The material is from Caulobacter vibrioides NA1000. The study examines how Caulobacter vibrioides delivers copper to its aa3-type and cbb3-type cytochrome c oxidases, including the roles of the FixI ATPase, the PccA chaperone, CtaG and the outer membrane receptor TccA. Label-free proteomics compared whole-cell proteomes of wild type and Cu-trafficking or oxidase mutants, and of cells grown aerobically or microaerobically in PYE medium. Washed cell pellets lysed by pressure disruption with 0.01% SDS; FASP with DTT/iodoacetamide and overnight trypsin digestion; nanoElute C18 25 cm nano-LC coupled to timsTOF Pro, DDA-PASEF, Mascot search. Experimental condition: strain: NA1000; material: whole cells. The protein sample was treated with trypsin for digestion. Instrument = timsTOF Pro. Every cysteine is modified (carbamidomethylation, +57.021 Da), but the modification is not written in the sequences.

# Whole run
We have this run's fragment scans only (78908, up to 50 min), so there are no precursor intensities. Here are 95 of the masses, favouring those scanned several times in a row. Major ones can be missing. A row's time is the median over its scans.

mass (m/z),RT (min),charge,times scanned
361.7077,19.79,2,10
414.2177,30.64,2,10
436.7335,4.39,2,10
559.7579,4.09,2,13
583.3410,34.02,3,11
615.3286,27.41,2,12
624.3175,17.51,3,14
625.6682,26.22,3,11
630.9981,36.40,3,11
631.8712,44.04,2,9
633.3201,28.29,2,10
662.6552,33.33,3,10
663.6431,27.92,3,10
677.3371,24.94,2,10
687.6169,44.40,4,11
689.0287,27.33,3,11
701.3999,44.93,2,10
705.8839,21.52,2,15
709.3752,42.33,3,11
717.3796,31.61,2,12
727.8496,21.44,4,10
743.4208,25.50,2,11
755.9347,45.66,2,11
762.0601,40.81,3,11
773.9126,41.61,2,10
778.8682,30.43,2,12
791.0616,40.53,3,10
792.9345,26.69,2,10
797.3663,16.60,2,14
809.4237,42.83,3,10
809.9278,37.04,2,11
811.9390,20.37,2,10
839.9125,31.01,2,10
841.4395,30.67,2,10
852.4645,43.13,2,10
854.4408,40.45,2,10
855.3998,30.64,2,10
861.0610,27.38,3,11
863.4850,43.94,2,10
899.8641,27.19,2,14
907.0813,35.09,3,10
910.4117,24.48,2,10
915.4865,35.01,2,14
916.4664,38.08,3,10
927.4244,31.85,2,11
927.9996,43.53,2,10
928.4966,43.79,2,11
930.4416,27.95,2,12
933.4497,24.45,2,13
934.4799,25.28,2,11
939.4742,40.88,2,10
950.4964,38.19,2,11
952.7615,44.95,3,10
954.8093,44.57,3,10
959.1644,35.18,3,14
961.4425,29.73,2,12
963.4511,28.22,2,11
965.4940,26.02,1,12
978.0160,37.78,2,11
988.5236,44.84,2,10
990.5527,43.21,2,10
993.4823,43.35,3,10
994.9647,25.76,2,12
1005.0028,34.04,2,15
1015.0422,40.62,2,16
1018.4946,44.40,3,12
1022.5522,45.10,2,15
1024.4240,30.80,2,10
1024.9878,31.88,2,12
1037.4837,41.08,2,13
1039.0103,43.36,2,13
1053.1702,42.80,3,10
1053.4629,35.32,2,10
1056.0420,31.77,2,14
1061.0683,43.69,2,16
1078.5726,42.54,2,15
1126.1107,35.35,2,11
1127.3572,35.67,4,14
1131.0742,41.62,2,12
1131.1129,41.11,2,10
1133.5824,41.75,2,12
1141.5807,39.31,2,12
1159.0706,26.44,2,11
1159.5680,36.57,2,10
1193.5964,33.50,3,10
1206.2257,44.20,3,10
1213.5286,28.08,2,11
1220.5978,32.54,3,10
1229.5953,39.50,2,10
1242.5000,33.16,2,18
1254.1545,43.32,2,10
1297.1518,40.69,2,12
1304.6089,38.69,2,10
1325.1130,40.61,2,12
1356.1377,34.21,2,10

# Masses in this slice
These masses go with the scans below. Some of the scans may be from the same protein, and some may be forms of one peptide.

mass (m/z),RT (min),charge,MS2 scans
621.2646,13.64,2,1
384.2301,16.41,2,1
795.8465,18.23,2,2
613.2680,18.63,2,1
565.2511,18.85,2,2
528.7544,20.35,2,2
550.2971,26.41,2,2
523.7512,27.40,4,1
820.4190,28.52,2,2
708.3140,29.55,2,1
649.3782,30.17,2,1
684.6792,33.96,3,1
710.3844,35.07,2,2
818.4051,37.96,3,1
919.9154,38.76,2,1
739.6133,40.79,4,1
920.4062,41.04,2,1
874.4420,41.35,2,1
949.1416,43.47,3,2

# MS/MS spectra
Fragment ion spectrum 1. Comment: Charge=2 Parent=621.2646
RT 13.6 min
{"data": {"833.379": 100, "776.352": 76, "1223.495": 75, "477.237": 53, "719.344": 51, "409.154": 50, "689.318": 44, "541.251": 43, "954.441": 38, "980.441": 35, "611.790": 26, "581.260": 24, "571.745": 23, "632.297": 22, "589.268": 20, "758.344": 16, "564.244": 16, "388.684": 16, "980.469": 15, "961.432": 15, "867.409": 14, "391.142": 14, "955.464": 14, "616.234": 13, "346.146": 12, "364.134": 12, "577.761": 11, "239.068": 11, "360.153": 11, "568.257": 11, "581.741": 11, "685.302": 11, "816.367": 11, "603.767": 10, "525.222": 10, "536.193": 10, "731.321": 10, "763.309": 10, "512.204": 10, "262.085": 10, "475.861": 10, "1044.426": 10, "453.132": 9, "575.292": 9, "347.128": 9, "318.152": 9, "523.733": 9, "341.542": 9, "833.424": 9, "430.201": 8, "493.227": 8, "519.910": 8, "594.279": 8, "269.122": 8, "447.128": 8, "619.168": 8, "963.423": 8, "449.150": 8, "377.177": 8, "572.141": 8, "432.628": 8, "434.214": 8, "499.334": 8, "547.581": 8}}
Suggested sequence: M[Oxidation]NFGSGGNQDAK
Probability correct: 0.90
Could also be: none found
Fragment assignments: {"262.085": "b2", "388.684": "y8^2", "391.142": "b3-18", "409.154": "b3", "449.150": "b4-17", "589.268": "precursor-64^2", "632.297": "y6", "689.318": "y7", "758.344": "y8-18", "776.352": "y8", "833.379": "y9", "963.423": "y10-17", "980.441": "y10"}

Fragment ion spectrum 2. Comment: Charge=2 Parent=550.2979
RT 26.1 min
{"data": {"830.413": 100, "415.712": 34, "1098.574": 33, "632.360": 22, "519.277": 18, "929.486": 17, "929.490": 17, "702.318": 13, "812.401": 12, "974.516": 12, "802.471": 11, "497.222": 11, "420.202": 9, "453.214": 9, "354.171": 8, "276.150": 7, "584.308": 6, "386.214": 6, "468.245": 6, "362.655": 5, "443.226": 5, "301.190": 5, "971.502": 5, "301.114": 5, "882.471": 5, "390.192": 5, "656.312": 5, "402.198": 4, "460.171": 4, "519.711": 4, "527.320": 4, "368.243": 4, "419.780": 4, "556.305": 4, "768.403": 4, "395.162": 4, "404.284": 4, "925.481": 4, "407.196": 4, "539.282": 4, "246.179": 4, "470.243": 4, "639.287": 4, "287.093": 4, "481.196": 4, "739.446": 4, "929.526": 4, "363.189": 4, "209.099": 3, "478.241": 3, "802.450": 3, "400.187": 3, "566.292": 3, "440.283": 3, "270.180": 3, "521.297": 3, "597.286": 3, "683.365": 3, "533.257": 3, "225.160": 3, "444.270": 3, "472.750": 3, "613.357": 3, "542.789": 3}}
Suggested sequence: GIVPDREWK
Probability correct: 0.70
Could also be: none found
Fragment assignments: {"270.180": "b3", "407.196": "y6-17^2", "415.712": "y6^2", "468.245": "b8-18^2", "812.401": "y6-18", "830.413": "y6", "929.486": "y7"}

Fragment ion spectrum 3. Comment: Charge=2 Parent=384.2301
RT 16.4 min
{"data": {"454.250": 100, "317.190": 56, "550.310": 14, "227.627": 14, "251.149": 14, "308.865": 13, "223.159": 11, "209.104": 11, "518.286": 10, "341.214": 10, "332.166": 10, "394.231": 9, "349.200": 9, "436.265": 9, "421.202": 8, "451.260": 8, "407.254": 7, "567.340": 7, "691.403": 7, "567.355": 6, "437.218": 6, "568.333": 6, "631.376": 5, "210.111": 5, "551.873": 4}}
Suggested sequence: SLLHAAR
Probability correct: 0.95
Could also be: none found
Fragment assignments: {"227.627": "y4^2", "251.149": "internal-LH", "317.190": "y3", "437.218": "y4-17", "451.260": "b4", "454.250": "y4", "550.310": "y5-17", "567.340": "y5"}

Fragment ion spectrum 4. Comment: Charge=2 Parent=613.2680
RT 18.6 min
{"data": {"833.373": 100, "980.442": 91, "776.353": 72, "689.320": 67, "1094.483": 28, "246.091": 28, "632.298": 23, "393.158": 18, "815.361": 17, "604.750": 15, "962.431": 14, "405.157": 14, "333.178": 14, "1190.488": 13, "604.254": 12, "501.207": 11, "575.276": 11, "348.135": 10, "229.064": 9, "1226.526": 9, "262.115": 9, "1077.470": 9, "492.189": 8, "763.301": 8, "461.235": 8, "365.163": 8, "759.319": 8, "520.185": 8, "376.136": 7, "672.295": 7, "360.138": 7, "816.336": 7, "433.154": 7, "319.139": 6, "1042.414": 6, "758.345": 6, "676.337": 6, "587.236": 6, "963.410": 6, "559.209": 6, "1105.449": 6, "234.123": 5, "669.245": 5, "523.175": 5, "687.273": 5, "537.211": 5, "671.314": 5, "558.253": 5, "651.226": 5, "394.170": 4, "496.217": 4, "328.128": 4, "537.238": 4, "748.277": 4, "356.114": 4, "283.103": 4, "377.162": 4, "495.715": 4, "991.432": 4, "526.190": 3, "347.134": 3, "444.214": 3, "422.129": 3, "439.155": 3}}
Against scan 1, this peptide measures about 15.99 Da lighter. The peaks in common include scan 1's y6, y7, y8, y9 and y10. Moved by the same mass: that scan's b2 to 246.091, b3 to 393.158.
Suggested sequence: MNFGSGGNQDAK
Probability correct: 0.99
Could also be: none found
Fragment assignments: {"229.064": "b2-17", "246.091": "b2", "319.139": "internal-NFG", "333.178": "y3", "365.163": "a3", "376.136": "b3-17", "393.158": "b3", "433.154": "b4-17", "461.235": "y4", "520.185": "b5-17", "537.211": "b5", "558.253": "y5-17", "575.276": "y5", "604.750": "precursor-17^2", "632.298": "y6", "671.314": "y7-18", "672.295": "y7-17", "689.320": "y7", "748.277": "b8-17", "758.345": "y8-18", "759.319": "y8-17", "776.353": "y8", "815.361": "y9-18", "833.373": "y9", "962.431": "y10-18", "963.410": "y10-17", "980.442": "y10", "1094.483": "y11"}

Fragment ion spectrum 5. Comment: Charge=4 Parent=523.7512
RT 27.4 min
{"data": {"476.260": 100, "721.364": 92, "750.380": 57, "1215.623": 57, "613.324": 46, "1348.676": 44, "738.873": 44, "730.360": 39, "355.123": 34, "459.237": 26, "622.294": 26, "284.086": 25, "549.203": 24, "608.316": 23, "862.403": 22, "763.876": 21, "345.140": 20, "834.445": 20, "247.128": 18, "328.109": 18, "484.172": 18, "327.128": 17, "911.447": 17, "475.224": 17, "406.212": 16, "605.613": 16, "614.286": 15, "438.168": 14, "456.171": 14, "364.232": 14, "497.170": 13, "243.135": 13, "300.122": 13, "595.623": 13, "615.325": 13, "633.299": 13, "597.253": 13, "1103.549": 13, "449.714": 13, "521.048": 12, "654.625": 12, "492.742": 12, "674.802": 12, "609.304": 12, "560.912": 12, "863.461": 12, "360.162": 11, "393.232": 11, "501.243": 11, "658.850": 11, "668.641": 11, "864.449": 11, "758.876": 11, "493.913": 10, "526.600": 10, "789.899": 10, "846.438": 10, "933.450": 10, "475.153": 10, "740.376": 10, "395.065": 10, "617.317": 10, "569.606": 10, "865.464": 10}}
Suggested sequence: AAEGDATQDQELLHHPGFR
Probability correct: 0.90
Could also be: none found
Fragment assignments: {"327.128": "internal-TQD-18", "345.140": "internal-TQD", "364.232": "internal-LLH", "459.237": "y4-17", "476.260": "y4", "526.600": "y13^3", "608.316": "y10-18^2", "613.324": "y5", "617.317": "y10^2", "730.360": "y12-17^2", "738.873": "y12^2", "750.380": "y6", "846.438": "y7-17", "863.461": "y7", "1215.623": "y10-18", "1348.676": "y11"}

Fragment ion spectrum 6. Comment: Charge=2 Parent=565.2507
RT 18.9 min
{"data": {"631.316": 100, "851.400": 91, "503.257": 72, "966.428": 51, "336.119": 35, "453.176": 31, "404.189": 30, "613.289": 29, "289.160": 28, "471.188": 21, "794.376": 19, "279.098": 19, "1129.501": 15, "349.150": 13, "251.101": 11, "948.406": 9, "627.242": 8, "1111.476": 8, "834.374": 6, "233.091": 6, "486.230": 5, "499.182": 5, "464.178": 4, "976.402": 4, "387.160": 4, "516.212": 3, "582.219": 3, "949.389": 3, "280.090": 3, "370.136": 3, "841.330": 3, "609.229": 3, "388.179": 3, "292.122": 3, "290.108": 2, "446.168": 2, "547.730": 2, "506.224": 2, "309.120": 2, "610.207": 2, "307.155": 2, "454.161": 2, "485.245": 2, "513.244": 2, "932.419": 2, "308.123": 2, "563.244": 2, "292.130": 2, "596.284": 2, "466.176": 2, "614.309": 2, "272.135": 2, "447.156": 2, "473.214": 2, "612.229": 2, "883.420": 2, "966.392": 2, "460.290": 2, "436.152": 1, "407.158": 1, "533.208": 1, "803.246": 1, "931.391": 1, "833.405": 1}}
Suggested sequence: YDGYQVDNR
Probability correct: 0.99
Could also be: none found
Fragment assignments: {"251.101": "a2", "272.135": "y2-17", "279.098": "b2", "289.160": "y2", "292.130": "internal-YQ", "307.155": "y5-18^2", "308.123": "a3", "336.119": "b3", "349.150": "internal-GYQ", "387.160": "y3-17", "404.189": "y3", "464.178": "internal-DGYQ", "471.188": "a4", "485.245": "y4-18", "486.230": "y4-17", "499.182": "b4", "503.257": "y4", "506.224": "internal-YQVD", "609.229": "b5-18", "627.242": "b5", "631.316": "y5", "794.376": "y6", "834.374": "y7-17", "841.330": "b7", "851.400": "y7", "966.428": "y8"}

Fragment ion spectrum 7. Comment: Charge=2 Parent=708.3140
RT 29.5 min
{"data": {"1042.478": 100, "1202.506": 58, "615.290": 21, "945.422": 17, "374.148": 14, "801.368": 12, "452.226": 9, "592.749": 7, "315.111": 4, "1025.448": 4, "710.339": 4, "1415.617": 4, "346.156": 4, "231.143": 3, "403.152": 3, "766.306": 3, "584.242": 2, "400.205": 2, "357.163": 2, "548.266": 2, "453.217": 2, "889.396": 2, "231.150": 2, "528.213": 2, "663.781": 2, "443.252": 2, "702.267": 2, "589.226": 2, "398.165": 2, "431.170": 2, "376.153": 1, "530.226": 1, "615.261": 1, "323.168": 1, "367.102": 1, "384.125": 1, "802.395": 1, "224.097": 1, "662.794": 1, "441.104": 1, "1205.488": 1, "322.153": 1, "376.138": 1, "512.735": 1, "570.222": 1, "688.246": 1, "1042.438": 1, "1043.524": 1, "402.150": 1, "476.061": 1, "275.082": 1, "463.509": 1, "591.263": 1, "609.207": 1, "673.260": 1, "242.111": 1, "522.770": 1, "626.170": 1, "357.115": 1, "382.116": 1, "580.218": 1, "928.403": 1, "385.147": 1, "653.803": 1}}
Suggested sequence: VNCPGSWYYGGR
Probability correct: 0.99
Could also be: none found
Fragment assignments: {"275.082": "internal-NC", "315.111": "internal-CPG", "346.156": "a3", "374.148": "b3", "452.226": "y4", "512.735": "y9-18^2", "592.749": "y10-18^2", "615.261": "b6", "615.290": "y5", "801.368": "y6", "928.403": "y8-17", "945.422": "y8", "1025.448": "y9-17", "1042.478": "y9", "1202.506": "y10", "1415.617": "precursor"}

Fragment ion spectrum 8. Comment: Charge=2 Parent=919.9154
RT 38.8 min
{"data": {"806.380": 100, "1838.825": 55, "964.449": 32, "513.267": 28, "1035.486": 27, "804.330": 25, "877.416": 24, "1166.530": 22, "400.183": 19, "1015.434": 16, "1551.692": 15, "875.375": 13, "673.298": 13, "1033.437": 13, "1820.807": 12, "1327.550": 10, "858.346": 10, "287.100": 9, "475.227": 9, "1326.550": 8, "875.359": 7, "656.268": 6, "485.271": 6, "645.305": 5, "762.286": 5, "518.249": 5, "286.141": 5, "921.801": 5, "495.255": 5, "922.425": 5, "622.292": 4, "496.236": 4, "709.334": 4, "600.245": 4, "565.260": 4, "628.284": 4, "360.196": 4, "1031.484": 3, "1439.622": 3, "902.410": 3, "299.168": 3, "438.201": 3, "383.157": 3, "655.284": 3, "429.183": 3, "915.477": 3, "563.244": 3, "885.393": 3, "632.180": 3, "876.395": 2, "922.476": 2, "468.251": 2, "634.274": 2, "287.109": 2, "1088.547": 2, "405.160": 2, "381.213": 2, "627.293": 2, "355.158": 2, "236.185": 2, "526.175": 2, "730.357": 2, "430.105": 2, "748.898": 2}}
Suggested sequence: NGDLLCMASAPSFDANR
Probability correct: 0.99
Could also be: none found
Fragment assignments: {"286.141": "internal-GDL", "287.100": "b3", "360.196": "y3", "383.157": "b4-17", "400.183": "b4", "405.160": "internal-LCM", "475.227": "y4", "485.271": "a5", "495.255": "b5-18", "496.236": "b5-17", "513.267": "b5", "518.249": "y10^2", "622.292": "y5", "645.305": "a6", "655.284": "b6-18", "656.268": "b6-17", "673.298": "b6", "709.334": "y6", "804.330": "b7", "806.380": "y7", "858.346": "b8-17", "875.375": "b8", "877.416": "y8", "964.449": "y9", "1015.434": "b10-18", "1033.437": "b10", "1035.486": "y10", "1166.530": "y11", "1326.550": "y12", "1327.550": "y12 M+1", "1439.622": "y13", "1838.825": "precursor"}

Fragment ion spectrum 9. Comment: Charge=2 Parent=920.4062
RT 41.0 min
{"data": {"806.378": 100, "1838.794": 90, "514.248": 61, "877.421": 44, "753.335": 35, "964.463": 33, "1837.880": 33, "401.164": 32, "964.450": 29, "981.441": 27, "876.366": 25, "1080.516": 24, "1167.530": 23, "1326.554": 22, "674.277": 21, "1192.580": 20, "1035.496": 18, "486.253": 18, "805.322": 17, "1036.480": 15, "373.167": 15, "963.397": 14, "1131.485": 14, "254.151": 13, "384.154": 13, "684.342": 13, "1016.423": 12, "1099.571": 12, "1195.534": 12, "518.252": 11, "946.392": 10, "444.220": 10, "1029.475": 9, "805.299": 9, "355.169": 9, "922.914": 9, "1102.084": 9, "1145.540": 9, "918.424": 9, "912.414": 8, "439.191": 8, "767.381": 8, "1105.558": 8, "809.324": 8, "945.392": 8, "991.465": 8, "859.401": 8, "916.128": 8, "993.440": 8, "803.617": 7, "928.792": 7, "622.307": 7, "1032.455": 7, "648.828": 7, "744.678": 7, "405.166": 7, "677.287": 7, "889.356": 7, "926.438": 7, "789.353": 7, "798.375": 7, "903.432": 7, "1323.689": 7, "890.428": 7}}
Against scan 8, the neutral mass is about 0.98 Da heavier. The peaks in common include that scan's y7, y8, y9, y10, y10^2 and y12. Shifted by that mass: scan 8's b4 to 401.164, b5 to 514.248, b6 to 674.277, b7 to 805.322, b8 to 876.366.
Suggested sequence: N[Deamidated]GDLLCMASAPSFDANR
Probability correct: 0.98
Could also be: none found
Fragment assignments: {"401.164": "b4", "405.166": "internal-LCM", "514.248": "b5", "518.252": "y10^2", "674.277": "b6", "789.353": "y7-17", "805.322": "b7", "806.378": "y7", "859.401": "y8-18", "876.366": "b8", "877.421": "y8", "945.392": "b9-18", "963.397": "b9", "964.450": "y9", "1016.423": "b10-18", "1035.496": "y10", "1131.485": "b11", "1326.554": "y12"}

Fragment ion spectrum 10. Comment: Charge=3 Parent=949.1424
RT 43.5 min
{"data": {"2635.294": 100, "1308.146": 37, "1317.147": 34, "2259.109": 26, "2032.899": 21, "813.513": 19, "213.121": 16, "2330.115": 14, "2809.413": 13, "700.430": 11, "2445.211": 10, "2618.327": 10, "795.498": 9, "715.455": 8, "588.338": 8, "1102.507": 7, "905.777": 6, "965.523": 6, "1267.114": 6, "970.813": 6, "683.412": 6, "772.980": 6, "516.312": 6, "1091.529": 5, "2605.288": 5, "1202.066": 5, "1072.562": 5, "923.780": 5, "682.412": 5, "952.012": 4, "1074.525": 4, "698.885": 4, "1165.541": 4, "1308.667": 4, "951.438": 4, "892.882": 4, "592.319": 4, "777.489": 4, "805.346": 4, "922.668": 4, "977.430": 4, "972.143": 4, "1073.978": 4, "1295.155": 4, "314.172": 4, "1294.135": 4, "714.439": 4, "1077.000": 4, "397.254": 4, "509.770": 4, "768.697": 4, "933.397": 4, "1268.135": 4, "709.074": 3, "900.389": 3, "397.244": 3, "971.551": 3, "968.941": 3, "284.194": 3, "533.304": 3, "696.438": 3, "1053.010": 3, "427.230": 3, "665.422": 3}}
Suggested sequence: LVTTTALLPPLHFHGDDAPFDGESTPP
Probability correct: 0.90
Could also be: none found
Fragment assignments: {"213.121": "y2", "314.172": "y3", "397.244": "b4-18", "516.312": "b5", "682.412": "b7-18", "700.430": "b7", "795.498": "b8-18", "813.513": "b8", "1072.562": "b20^2", "1165.541": "y22^2", "1308.146": "b25-18^2", "1317.147": "b25^2", "2032.899": "y19", "2259.109": "b21", "2330.115": "y22", "2445.211": "b23"}

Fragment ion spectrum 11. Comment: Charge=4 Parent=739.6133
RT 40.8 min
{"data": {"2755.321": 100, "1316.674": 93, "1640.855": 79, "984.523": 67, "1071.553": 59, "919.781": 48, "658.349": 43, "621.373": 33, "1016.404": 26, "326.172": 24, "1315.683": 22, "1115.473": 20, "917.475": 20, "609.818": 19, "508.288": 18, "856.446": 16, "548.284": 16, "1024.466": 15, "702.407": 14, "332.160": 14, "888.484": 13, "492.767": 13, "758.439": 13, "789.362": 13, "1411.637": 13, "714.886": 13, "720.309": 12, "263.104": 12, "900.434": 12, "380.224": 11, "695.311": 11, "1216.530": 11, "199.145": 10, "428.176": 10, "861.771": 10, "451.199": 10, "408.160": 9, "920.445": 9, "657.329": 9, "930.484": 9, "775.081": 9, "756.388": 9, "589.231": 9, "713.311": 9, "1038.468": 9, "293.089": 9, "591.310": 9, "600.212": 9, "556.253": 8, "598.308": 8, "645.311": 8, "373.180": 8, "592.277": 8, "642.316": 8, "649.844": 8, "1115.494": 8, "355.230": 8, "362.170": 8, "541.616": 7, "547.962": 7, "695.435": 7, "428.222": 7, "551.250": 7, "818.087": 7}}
Suggested sequence: SIGDMERPAGSDVPDLPFSPEHLAYVR
Probability correct: 0.99
Could also be: none found
Fragment assignments: {"326.172": "internal-PDL", "332.160": "internal-PFS", "428.176": "internal-PAGSD", "492.767": "y8^2", "508.288": "y4", "548.284": "internal-PEHLA", "551.250": "b11^2", "609.818": "y10^2", "621.373": "y5", "657.329": "internal-PDLPFS", "658.349": "y11^2", "714.886": "y12^2", "758.439": "y6", "775.081": "y21^3", "789.362": "b7", "818.087": "y22^3", "861.771": "y23^3", "984.523": "y8", "1071.553": "y9", "1216.530": "b12", "1315.683": "y11", "1640.855": "y14", "2755.321": "y25"}

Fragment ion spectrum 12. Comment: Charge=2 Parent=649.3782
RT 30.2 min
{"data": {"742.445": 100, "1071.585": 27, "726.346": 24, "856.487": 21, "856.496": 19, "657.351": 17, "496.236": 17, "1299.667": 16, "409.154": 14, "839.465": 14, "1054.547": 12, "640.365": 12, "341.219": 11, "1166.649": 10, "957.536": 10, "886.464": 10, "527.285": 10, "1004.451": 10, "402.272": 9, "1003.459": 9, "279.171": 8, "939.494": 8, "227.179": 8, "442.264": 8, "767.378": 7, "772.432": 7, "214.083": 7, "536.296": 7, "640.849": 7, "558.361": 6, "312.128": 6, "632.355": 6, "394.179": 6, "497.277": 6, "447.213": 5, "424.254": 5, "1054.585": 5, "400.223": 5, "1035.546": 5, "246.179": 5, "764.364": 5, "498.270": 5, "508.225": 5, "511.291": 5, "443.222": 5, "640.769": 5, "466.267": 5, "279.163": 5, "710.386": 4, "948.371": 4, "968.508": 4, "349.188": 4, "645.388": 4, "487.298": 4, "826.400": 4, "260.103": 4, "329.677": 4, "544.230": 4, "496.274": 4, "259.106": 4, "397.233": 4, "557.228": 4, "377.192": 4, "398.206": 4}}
Suggested sequence: LLNTNPSGVGVVK
Probability correct: 0.99
Could also be: none found
Fragment assignments: {"227.179": "b2", "246.179": "y2", "341.219": "b3", "398.206": "internal-PSGVG", "402.272": "y4", "424.254": "b4-18", "442.264": "b4", "443.222": "internal-LNTN", "527.285": "y11-18^2", "536.296": "y11^2", "558.361": "y6", "640.365": "precursor-18^2", "645.388": "y7", "742.445": "y8", "839.465": "y9-17", "856.487": "y9", "957.536": "y10", "1035.546": "b11-17", "1054.547": "y11-17", "1071.585": "y11", "1166.649": "y12-18"}

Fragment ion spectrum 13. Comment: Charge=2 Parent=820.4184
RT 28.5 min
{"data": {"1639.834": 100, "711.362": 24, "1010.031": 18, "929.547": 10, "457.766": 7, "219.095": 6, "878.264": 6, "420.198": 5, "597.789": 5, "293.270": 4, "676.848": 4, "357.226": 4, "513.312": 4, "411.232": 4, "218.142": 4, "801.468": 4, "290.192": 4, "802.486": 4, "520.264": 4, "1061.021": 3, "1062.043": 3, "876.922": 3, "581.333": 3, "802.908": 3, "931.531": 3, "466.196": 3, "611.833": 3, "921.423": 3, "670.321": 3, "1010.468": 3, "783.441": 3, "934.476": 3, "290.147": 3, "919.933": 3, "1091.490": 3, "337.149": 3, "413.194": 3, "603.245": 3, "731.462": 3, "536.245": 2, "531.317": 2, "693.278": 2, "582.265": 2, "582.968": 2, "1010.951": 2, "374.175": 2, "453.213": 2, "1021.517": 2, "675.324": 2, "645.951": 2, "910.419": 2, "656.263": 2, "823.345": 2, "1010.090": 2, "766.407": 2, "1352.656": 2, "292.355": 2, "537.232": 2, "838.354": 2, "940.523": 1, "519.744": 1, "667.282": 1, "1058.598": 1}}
Suggested sequence: FAAEYEQAKAELAAK
Probability correct: 0.99
Could also be: none found
Fragment assignments: {"290.147": "b3", "513.312": "y5-18", "519.744": "b9^2", "531.317": "y5", "582.265": "b5", "693.278": "b6-18", "711.362": "y13^2", "801.468": "y8", "929.547": "y9", "1058.598": "y10", "1639.834": "precursor"}

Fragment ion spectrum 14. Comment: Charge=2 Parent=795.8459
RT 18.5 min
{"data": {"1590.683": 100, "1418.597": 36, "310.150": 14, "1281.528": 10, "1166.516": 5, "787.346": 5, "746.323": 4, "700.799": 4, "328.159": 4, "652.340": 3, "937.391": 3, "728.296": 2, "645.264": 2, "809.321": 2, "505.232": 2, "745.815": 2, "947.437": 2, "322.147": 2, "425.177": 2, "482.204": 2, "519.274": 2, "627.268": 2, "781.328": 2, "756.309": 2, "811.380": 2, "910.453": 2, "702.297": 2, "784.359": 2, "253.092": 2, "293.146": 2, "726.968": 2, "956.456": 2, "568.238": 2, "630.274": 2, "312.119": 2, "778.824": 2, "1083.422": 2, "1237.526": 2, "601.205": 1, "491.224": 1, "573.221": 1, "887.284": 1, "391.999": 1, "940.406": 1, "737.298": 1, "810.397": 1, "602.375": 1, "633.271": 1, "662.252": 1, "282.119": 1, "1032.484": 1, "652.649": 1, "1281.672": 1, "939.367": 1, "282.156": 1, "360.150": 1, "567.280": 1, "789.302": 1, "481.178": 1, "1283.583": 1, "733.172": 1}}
Suggested sequence: TAHN[Deamidated]GYYESQTYR
Probability correct: 0.99
Could also be: none found
Fragment assignments: {"282.156": "a3", "310.150": "b3", "425.177": "b4", "482.204": "b5", "567.280": "y4", "627.268": "b11^2", "645.264": "b6", "700.799": "y11-18^2", "787.346": "precursor-17^2", "1166.516": "y9", "1281.528": "y10", "1418.597": "y11", "1590.683": "precursor"}

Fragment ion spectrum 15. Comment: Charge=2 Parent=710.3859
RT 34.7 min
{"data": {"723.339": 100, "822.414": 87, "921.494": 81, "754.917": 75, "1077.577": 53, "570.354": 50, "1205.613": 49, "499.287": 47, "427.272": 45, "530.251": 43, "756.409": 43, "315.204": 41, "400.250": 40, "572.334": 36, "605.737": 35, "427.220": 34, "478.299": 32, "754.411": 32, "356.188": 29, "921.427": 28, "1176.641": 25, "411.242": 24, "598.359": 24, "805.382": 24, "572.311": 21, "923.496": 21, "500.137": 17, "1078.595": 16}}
Suggested sequence: ATAVGVVVADQSFR
Probability correct: 0.90
Could also be: none found
Fragment assignments: {"499.287": "b6", "598.359": "b7", "723.339": "y6", "805.382": "y7-17", "822.414": "y7", "921.494": "y8", "1077.577": "y10", "1176.641": "y11"}

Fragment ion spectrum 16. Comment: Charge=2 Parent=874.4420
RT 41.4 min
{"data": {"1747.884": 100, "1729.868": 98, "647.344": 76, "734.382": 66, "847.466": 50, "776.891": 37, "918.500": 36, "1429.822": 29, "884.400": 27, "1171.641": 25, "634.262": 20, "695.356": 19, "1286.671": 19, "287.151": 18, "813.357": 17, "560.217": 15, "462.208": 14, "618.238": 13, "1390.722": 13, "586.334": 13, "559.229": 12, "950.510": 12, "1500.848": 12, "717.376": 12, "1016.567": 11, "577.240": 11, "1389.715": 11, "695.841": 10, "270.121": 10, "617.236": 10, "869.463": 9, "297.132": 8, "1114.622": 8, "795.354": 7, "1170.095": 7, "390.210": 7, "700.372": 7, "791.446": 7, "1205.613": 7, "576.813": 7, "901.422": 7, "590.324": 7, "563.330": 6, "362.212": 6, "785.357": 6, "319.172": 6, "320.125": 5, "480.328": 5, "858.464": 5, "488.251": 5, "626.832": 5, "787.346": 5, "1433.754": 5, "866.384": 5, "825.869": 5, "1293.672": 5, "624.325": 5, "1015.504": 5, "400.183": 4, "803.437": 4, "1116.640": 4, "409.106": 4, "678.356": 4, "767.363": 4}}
Suggested sequence: QWFDGPVALSGSIASGR
Probability correct: 0.99
Could also be: none found
Fragment assignments: {"287.151": "a2", "297.132": "b2-18", "319.172": "y3", "320.125": "internal-FDG", "390.210": "y4", "462.208": "b3", "559.229": "b4-18", "560.217": "b4-17", "577.240": "b4", "586.334": "y13^2", "590.324": "y6", "617.236": "b5-17", "634.262": "b5", "647.344": "y7", "717.376": "y15^2", "734.382": "y8", "813.357": "b7-17", "847.466": "y9", "884.400": "b8-17", "901.422": "b8", "918.500": "y10", "1114.622": "y12", "1171.641": "y13", "1286.671": "y14", "1433.754": "y15", "1747.884": "precursor"}

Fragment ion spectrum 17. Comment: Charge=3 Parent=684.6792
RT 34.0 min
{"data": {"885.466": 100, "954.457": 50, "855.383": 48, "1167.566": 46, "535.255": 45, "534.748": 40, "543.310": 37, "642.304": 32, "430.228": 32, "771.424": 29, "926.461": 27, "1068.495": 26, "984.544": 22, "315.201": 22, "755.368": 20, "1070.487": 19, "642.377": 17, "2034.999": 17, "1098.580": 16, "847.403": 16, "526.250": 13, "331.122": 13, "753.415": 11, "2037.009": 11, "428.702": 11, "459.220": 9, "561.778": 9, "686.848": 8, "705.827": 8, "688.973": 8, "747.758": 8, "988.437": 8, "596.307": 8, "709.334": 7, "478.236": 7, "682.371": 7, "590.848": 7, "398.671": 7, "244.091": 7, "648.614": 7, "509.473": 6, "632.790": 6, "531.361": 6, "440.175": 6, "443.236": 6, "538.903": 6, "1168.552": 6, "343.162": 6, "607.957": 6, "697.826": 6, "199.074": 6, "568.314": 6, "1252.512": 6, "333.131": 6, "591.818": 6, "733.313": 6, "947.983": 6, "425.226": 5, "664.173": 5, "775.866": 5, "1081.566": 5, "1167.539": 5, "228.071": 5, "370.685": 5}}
Suggested sequence: SGDAKPSPDVNVNEVLDPAK
Probability correct: 0.99
Could also be: none found
Fragment assignments: {"244.091": "internal-NE", "315.201": "y3", "331.122": "b4", "343.162": "internal-VNE", "370.685": "b8^2", "430.228": "y4", "443.236": "y8^2", "459.220": "b5", "534.748": "b11^2", "543.310": "y5", "632.790": "b13-17^2", "642.377": "y6", "705.827": "b14^2", "753.415": "y7-18", "755.368": "b15^2", "771.424": "y7", "855.383": "b9", "885.466": "y8", "926.461": "a10", "954.457": "b10", "984.544": "y9", "1068.495": "b11", "1081.566": "y10-17", "1098.580": "y10", "1167.566": "b12"}

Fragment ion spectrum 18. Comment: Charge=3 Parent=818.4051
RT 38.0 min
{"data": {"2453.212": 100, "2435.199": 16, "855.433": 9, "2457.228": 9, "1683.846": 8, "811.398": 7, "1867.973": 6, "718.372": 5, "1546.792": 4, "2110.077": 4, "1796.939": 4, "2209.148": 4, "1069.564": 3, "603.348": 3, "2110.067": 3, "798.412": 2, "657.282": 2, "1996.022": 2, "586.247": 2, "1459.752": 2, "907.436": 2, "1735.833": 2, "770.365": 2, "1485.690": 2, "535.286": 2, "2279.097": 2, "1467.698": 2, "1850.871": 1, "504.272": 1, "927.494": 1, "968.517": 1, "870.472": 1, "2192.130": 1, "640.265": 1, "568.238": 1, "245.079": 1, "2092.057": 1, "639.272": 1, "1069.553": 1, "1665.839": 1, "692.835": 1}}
Suggested sequence: EDVNQAIHSYGGITLHDVITDR
Probability correct: 0.99
Could also be: none found
Fragment assignments: {"245.079": "b2", "504.272": "y4", "535.286": "y9^2", "568.238": "b5-18", "586.247": "b5", "603.348": "y5", "639.272": "b6-18", "640.265": "b6-17", "657.282": "b6", "692.835": "b13^2", "718.372": "y6", "770.365": "b7", "855.433": "y7", "907.436": "b8", "968.517": "y8", "1069.564": "y9", "1459.752": "y13", "1467.698": "b14-18", "1485.690": "b14", "1546.792": "y14", "1665.839": "y15-18", "1683.846": "y15", "1735.833": "b16", "1796.939": "y16", "1850.871": "b17", "1867.973": "y17", "1996.022": "y18", "2092.057": "y19-18", "2110.067": "y19", "2192.130": "y20-17", "2209.148": "y20", "2279.097": "b21", "2453.212": "precursor"}

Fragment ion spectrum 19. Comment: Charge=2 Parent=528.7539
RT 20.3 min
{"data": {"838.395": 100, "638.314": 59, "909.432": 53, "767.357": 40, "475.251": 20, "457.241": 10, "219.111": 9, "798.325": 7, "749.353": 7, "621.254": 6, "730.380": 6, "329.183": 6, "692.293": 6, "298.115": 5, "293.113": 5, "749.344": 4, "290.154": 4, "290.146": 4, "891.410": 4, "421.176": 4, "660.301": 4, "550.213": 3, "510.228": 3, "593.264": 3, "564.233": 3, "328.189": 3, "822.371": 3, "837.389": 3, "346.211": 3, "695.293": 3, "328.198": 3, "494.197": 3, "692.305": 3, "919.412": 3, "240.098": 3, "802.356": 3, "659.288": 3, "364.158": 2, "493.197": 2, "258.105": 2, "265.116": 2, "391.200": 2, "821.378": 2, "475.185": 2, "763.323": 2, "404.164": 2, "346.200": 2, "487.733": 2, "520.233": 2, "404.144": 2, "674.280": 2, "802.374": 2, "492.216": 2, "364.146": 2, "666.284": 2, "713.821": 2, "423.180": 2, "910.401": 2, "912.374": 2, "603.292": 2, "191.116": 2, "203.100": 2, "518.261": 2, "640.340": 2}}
Suggested sequence: FAAEYEQAK
Probability correct: 0.99
Could also be: none found
Fragment assignments: {"191.116": "a2", "219.111": "b2", "265.116": "internal-EY-28", "290.146": "b3", "293.113": "internal-EY", "328.198": "y3-18", "329.183": "y3-17", "346.211": "y3", "457.241": "y4-18", "475.251": "y4", "493.197": "internal-AEYE", "550.213": "internal-EYEQ", "638.314": "y5", "749.344": "y6-18", "767.357": "y6", "838.395": "y7", "909.432": "y8", "910.401": "b8"}

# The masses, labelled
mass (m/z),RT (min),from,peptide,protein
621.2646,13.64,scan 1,M[Oxidation]NFGSGGNQDAK,Nitropropane dioxygenase/trans-enoyl-CoA reductase family protein (A0A0H3CC55)
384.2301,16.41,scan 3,SLLHAAR,LytR/AlgR-family transcriptional regulator (A0A0H3C432)
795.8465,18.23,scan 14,TAHN[Deamidated]GYYESQTYR,17 kDa surface antigen (A0A0H3C987)
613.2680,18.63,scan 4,MNFGSGGNQDAK,Nitropropane dioxygenase/trans-enoyl-CoA reductase family protein (A0A0H3CC55)
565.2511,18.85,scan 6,YDGYQVDNR,17 kDa surface antigen (A0A0H3C987)
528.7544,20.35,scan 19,FAAEYEQAK,Nitropropane dioxygenase/trans-enoyl-CoA reductase family protein (A0A0H3CC55)
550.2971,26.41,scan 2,GIVPDREWK (uncertain),"Cell elongation specific D,D-transpeptidase (A0A0H3C8J0), if the peptide is right"
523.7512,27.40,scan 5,AAEGDATQDQELLHHPGFR,"Cell elongation specific D,D-transpeptidase (A0A0H3C8J0)"
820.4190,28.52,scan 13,FAAEYEQAKAELAAK,Nitropropane dioxygenase/trans-enoyl-CoA reductase family protein (A0A0H3CC55)
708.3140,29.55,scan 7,VNCPGSWYYGGR,"Cell elongation specific D,D-transpeptidase (A0A0H3C8J0)"
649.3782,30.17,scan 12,LLNTNPSGVGVVK,Uncharacterized protein (A0A0H3CAB0)
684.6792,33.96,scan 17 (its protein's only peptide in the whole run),SGDAKPSPDVNVNEVLDPAK,DUF1232 domain-containing protein (A0A0H3C3T9) (rests on one peptide)
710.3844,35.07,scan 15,ATAVGVVVADQSFR,Uncharacterized protein (A0A0H3CAB0)
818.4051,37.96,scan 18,EDVNQAIHSYGGITLHDVITDR,Nitropropane dioxygenase/trans-enoyl-CoA reductase family protein (A0A0H3CC55)
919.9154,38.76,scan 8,NGDLLCMASAPSFDANR,"Cell elongation specific D,D-transpeptidase (A0A0H3C8J0)"
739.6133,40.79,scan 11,SIGDMERPAGSDVPDLPFSPEHLAYVR,"Cell elongation specific D,D-transpeptidase (A0A0H3C8J0)"
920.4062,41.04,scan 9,N[Deamidated]GDLLCMASAPSFDANR,"Cell elongation specific D,D-transpeptidase (A0A0H3C8J0)"
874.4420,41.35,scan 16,QWFDGPVALSGSIASGR,Nitropropane dioxygenase/trans-enoyl-CoA reductase family protein (A0A0H3CC55)
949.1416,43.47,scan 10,LVTTTALLPPLHFHGDDAPFDGESTPP,Nickel-responsive regulator NikR (A0A0H3C7P4)

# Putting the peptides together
- Scans 1, 4, 13, 16, 18 and 19: 5 peptides of Nitropropane dioxygenase/trans-enoyl-CoA reductase family protein (CCNA_02457, A0A0H3CC55). These scans cover residues 114-135, 173-189, 268-279 and 307-321 of its 335 residues.
- Scans 5, 7, 8, 9 and 11: 4 peptides of Cell elongation specific D,D-transpeptidase (CCNA_01615, A0A0H3C8J0). These scans cover residues 190-208, 286-302, 357-368 and 494-520 of its 672 residues. Scan 2 may belong here too.
- Scans 6 and 14: 2 peptides of 17 kDa surface antigen (CCNA_01386, A0A0H3C987). These scans cover residues 124-136 and 164-172 of its 213 residues.
- Scans 12 and 15: 2 peptides of Uncharacterized protein (CCNA_02377, A0A0H3CAB0). These scans cover residues 145-171 of its 240 residues.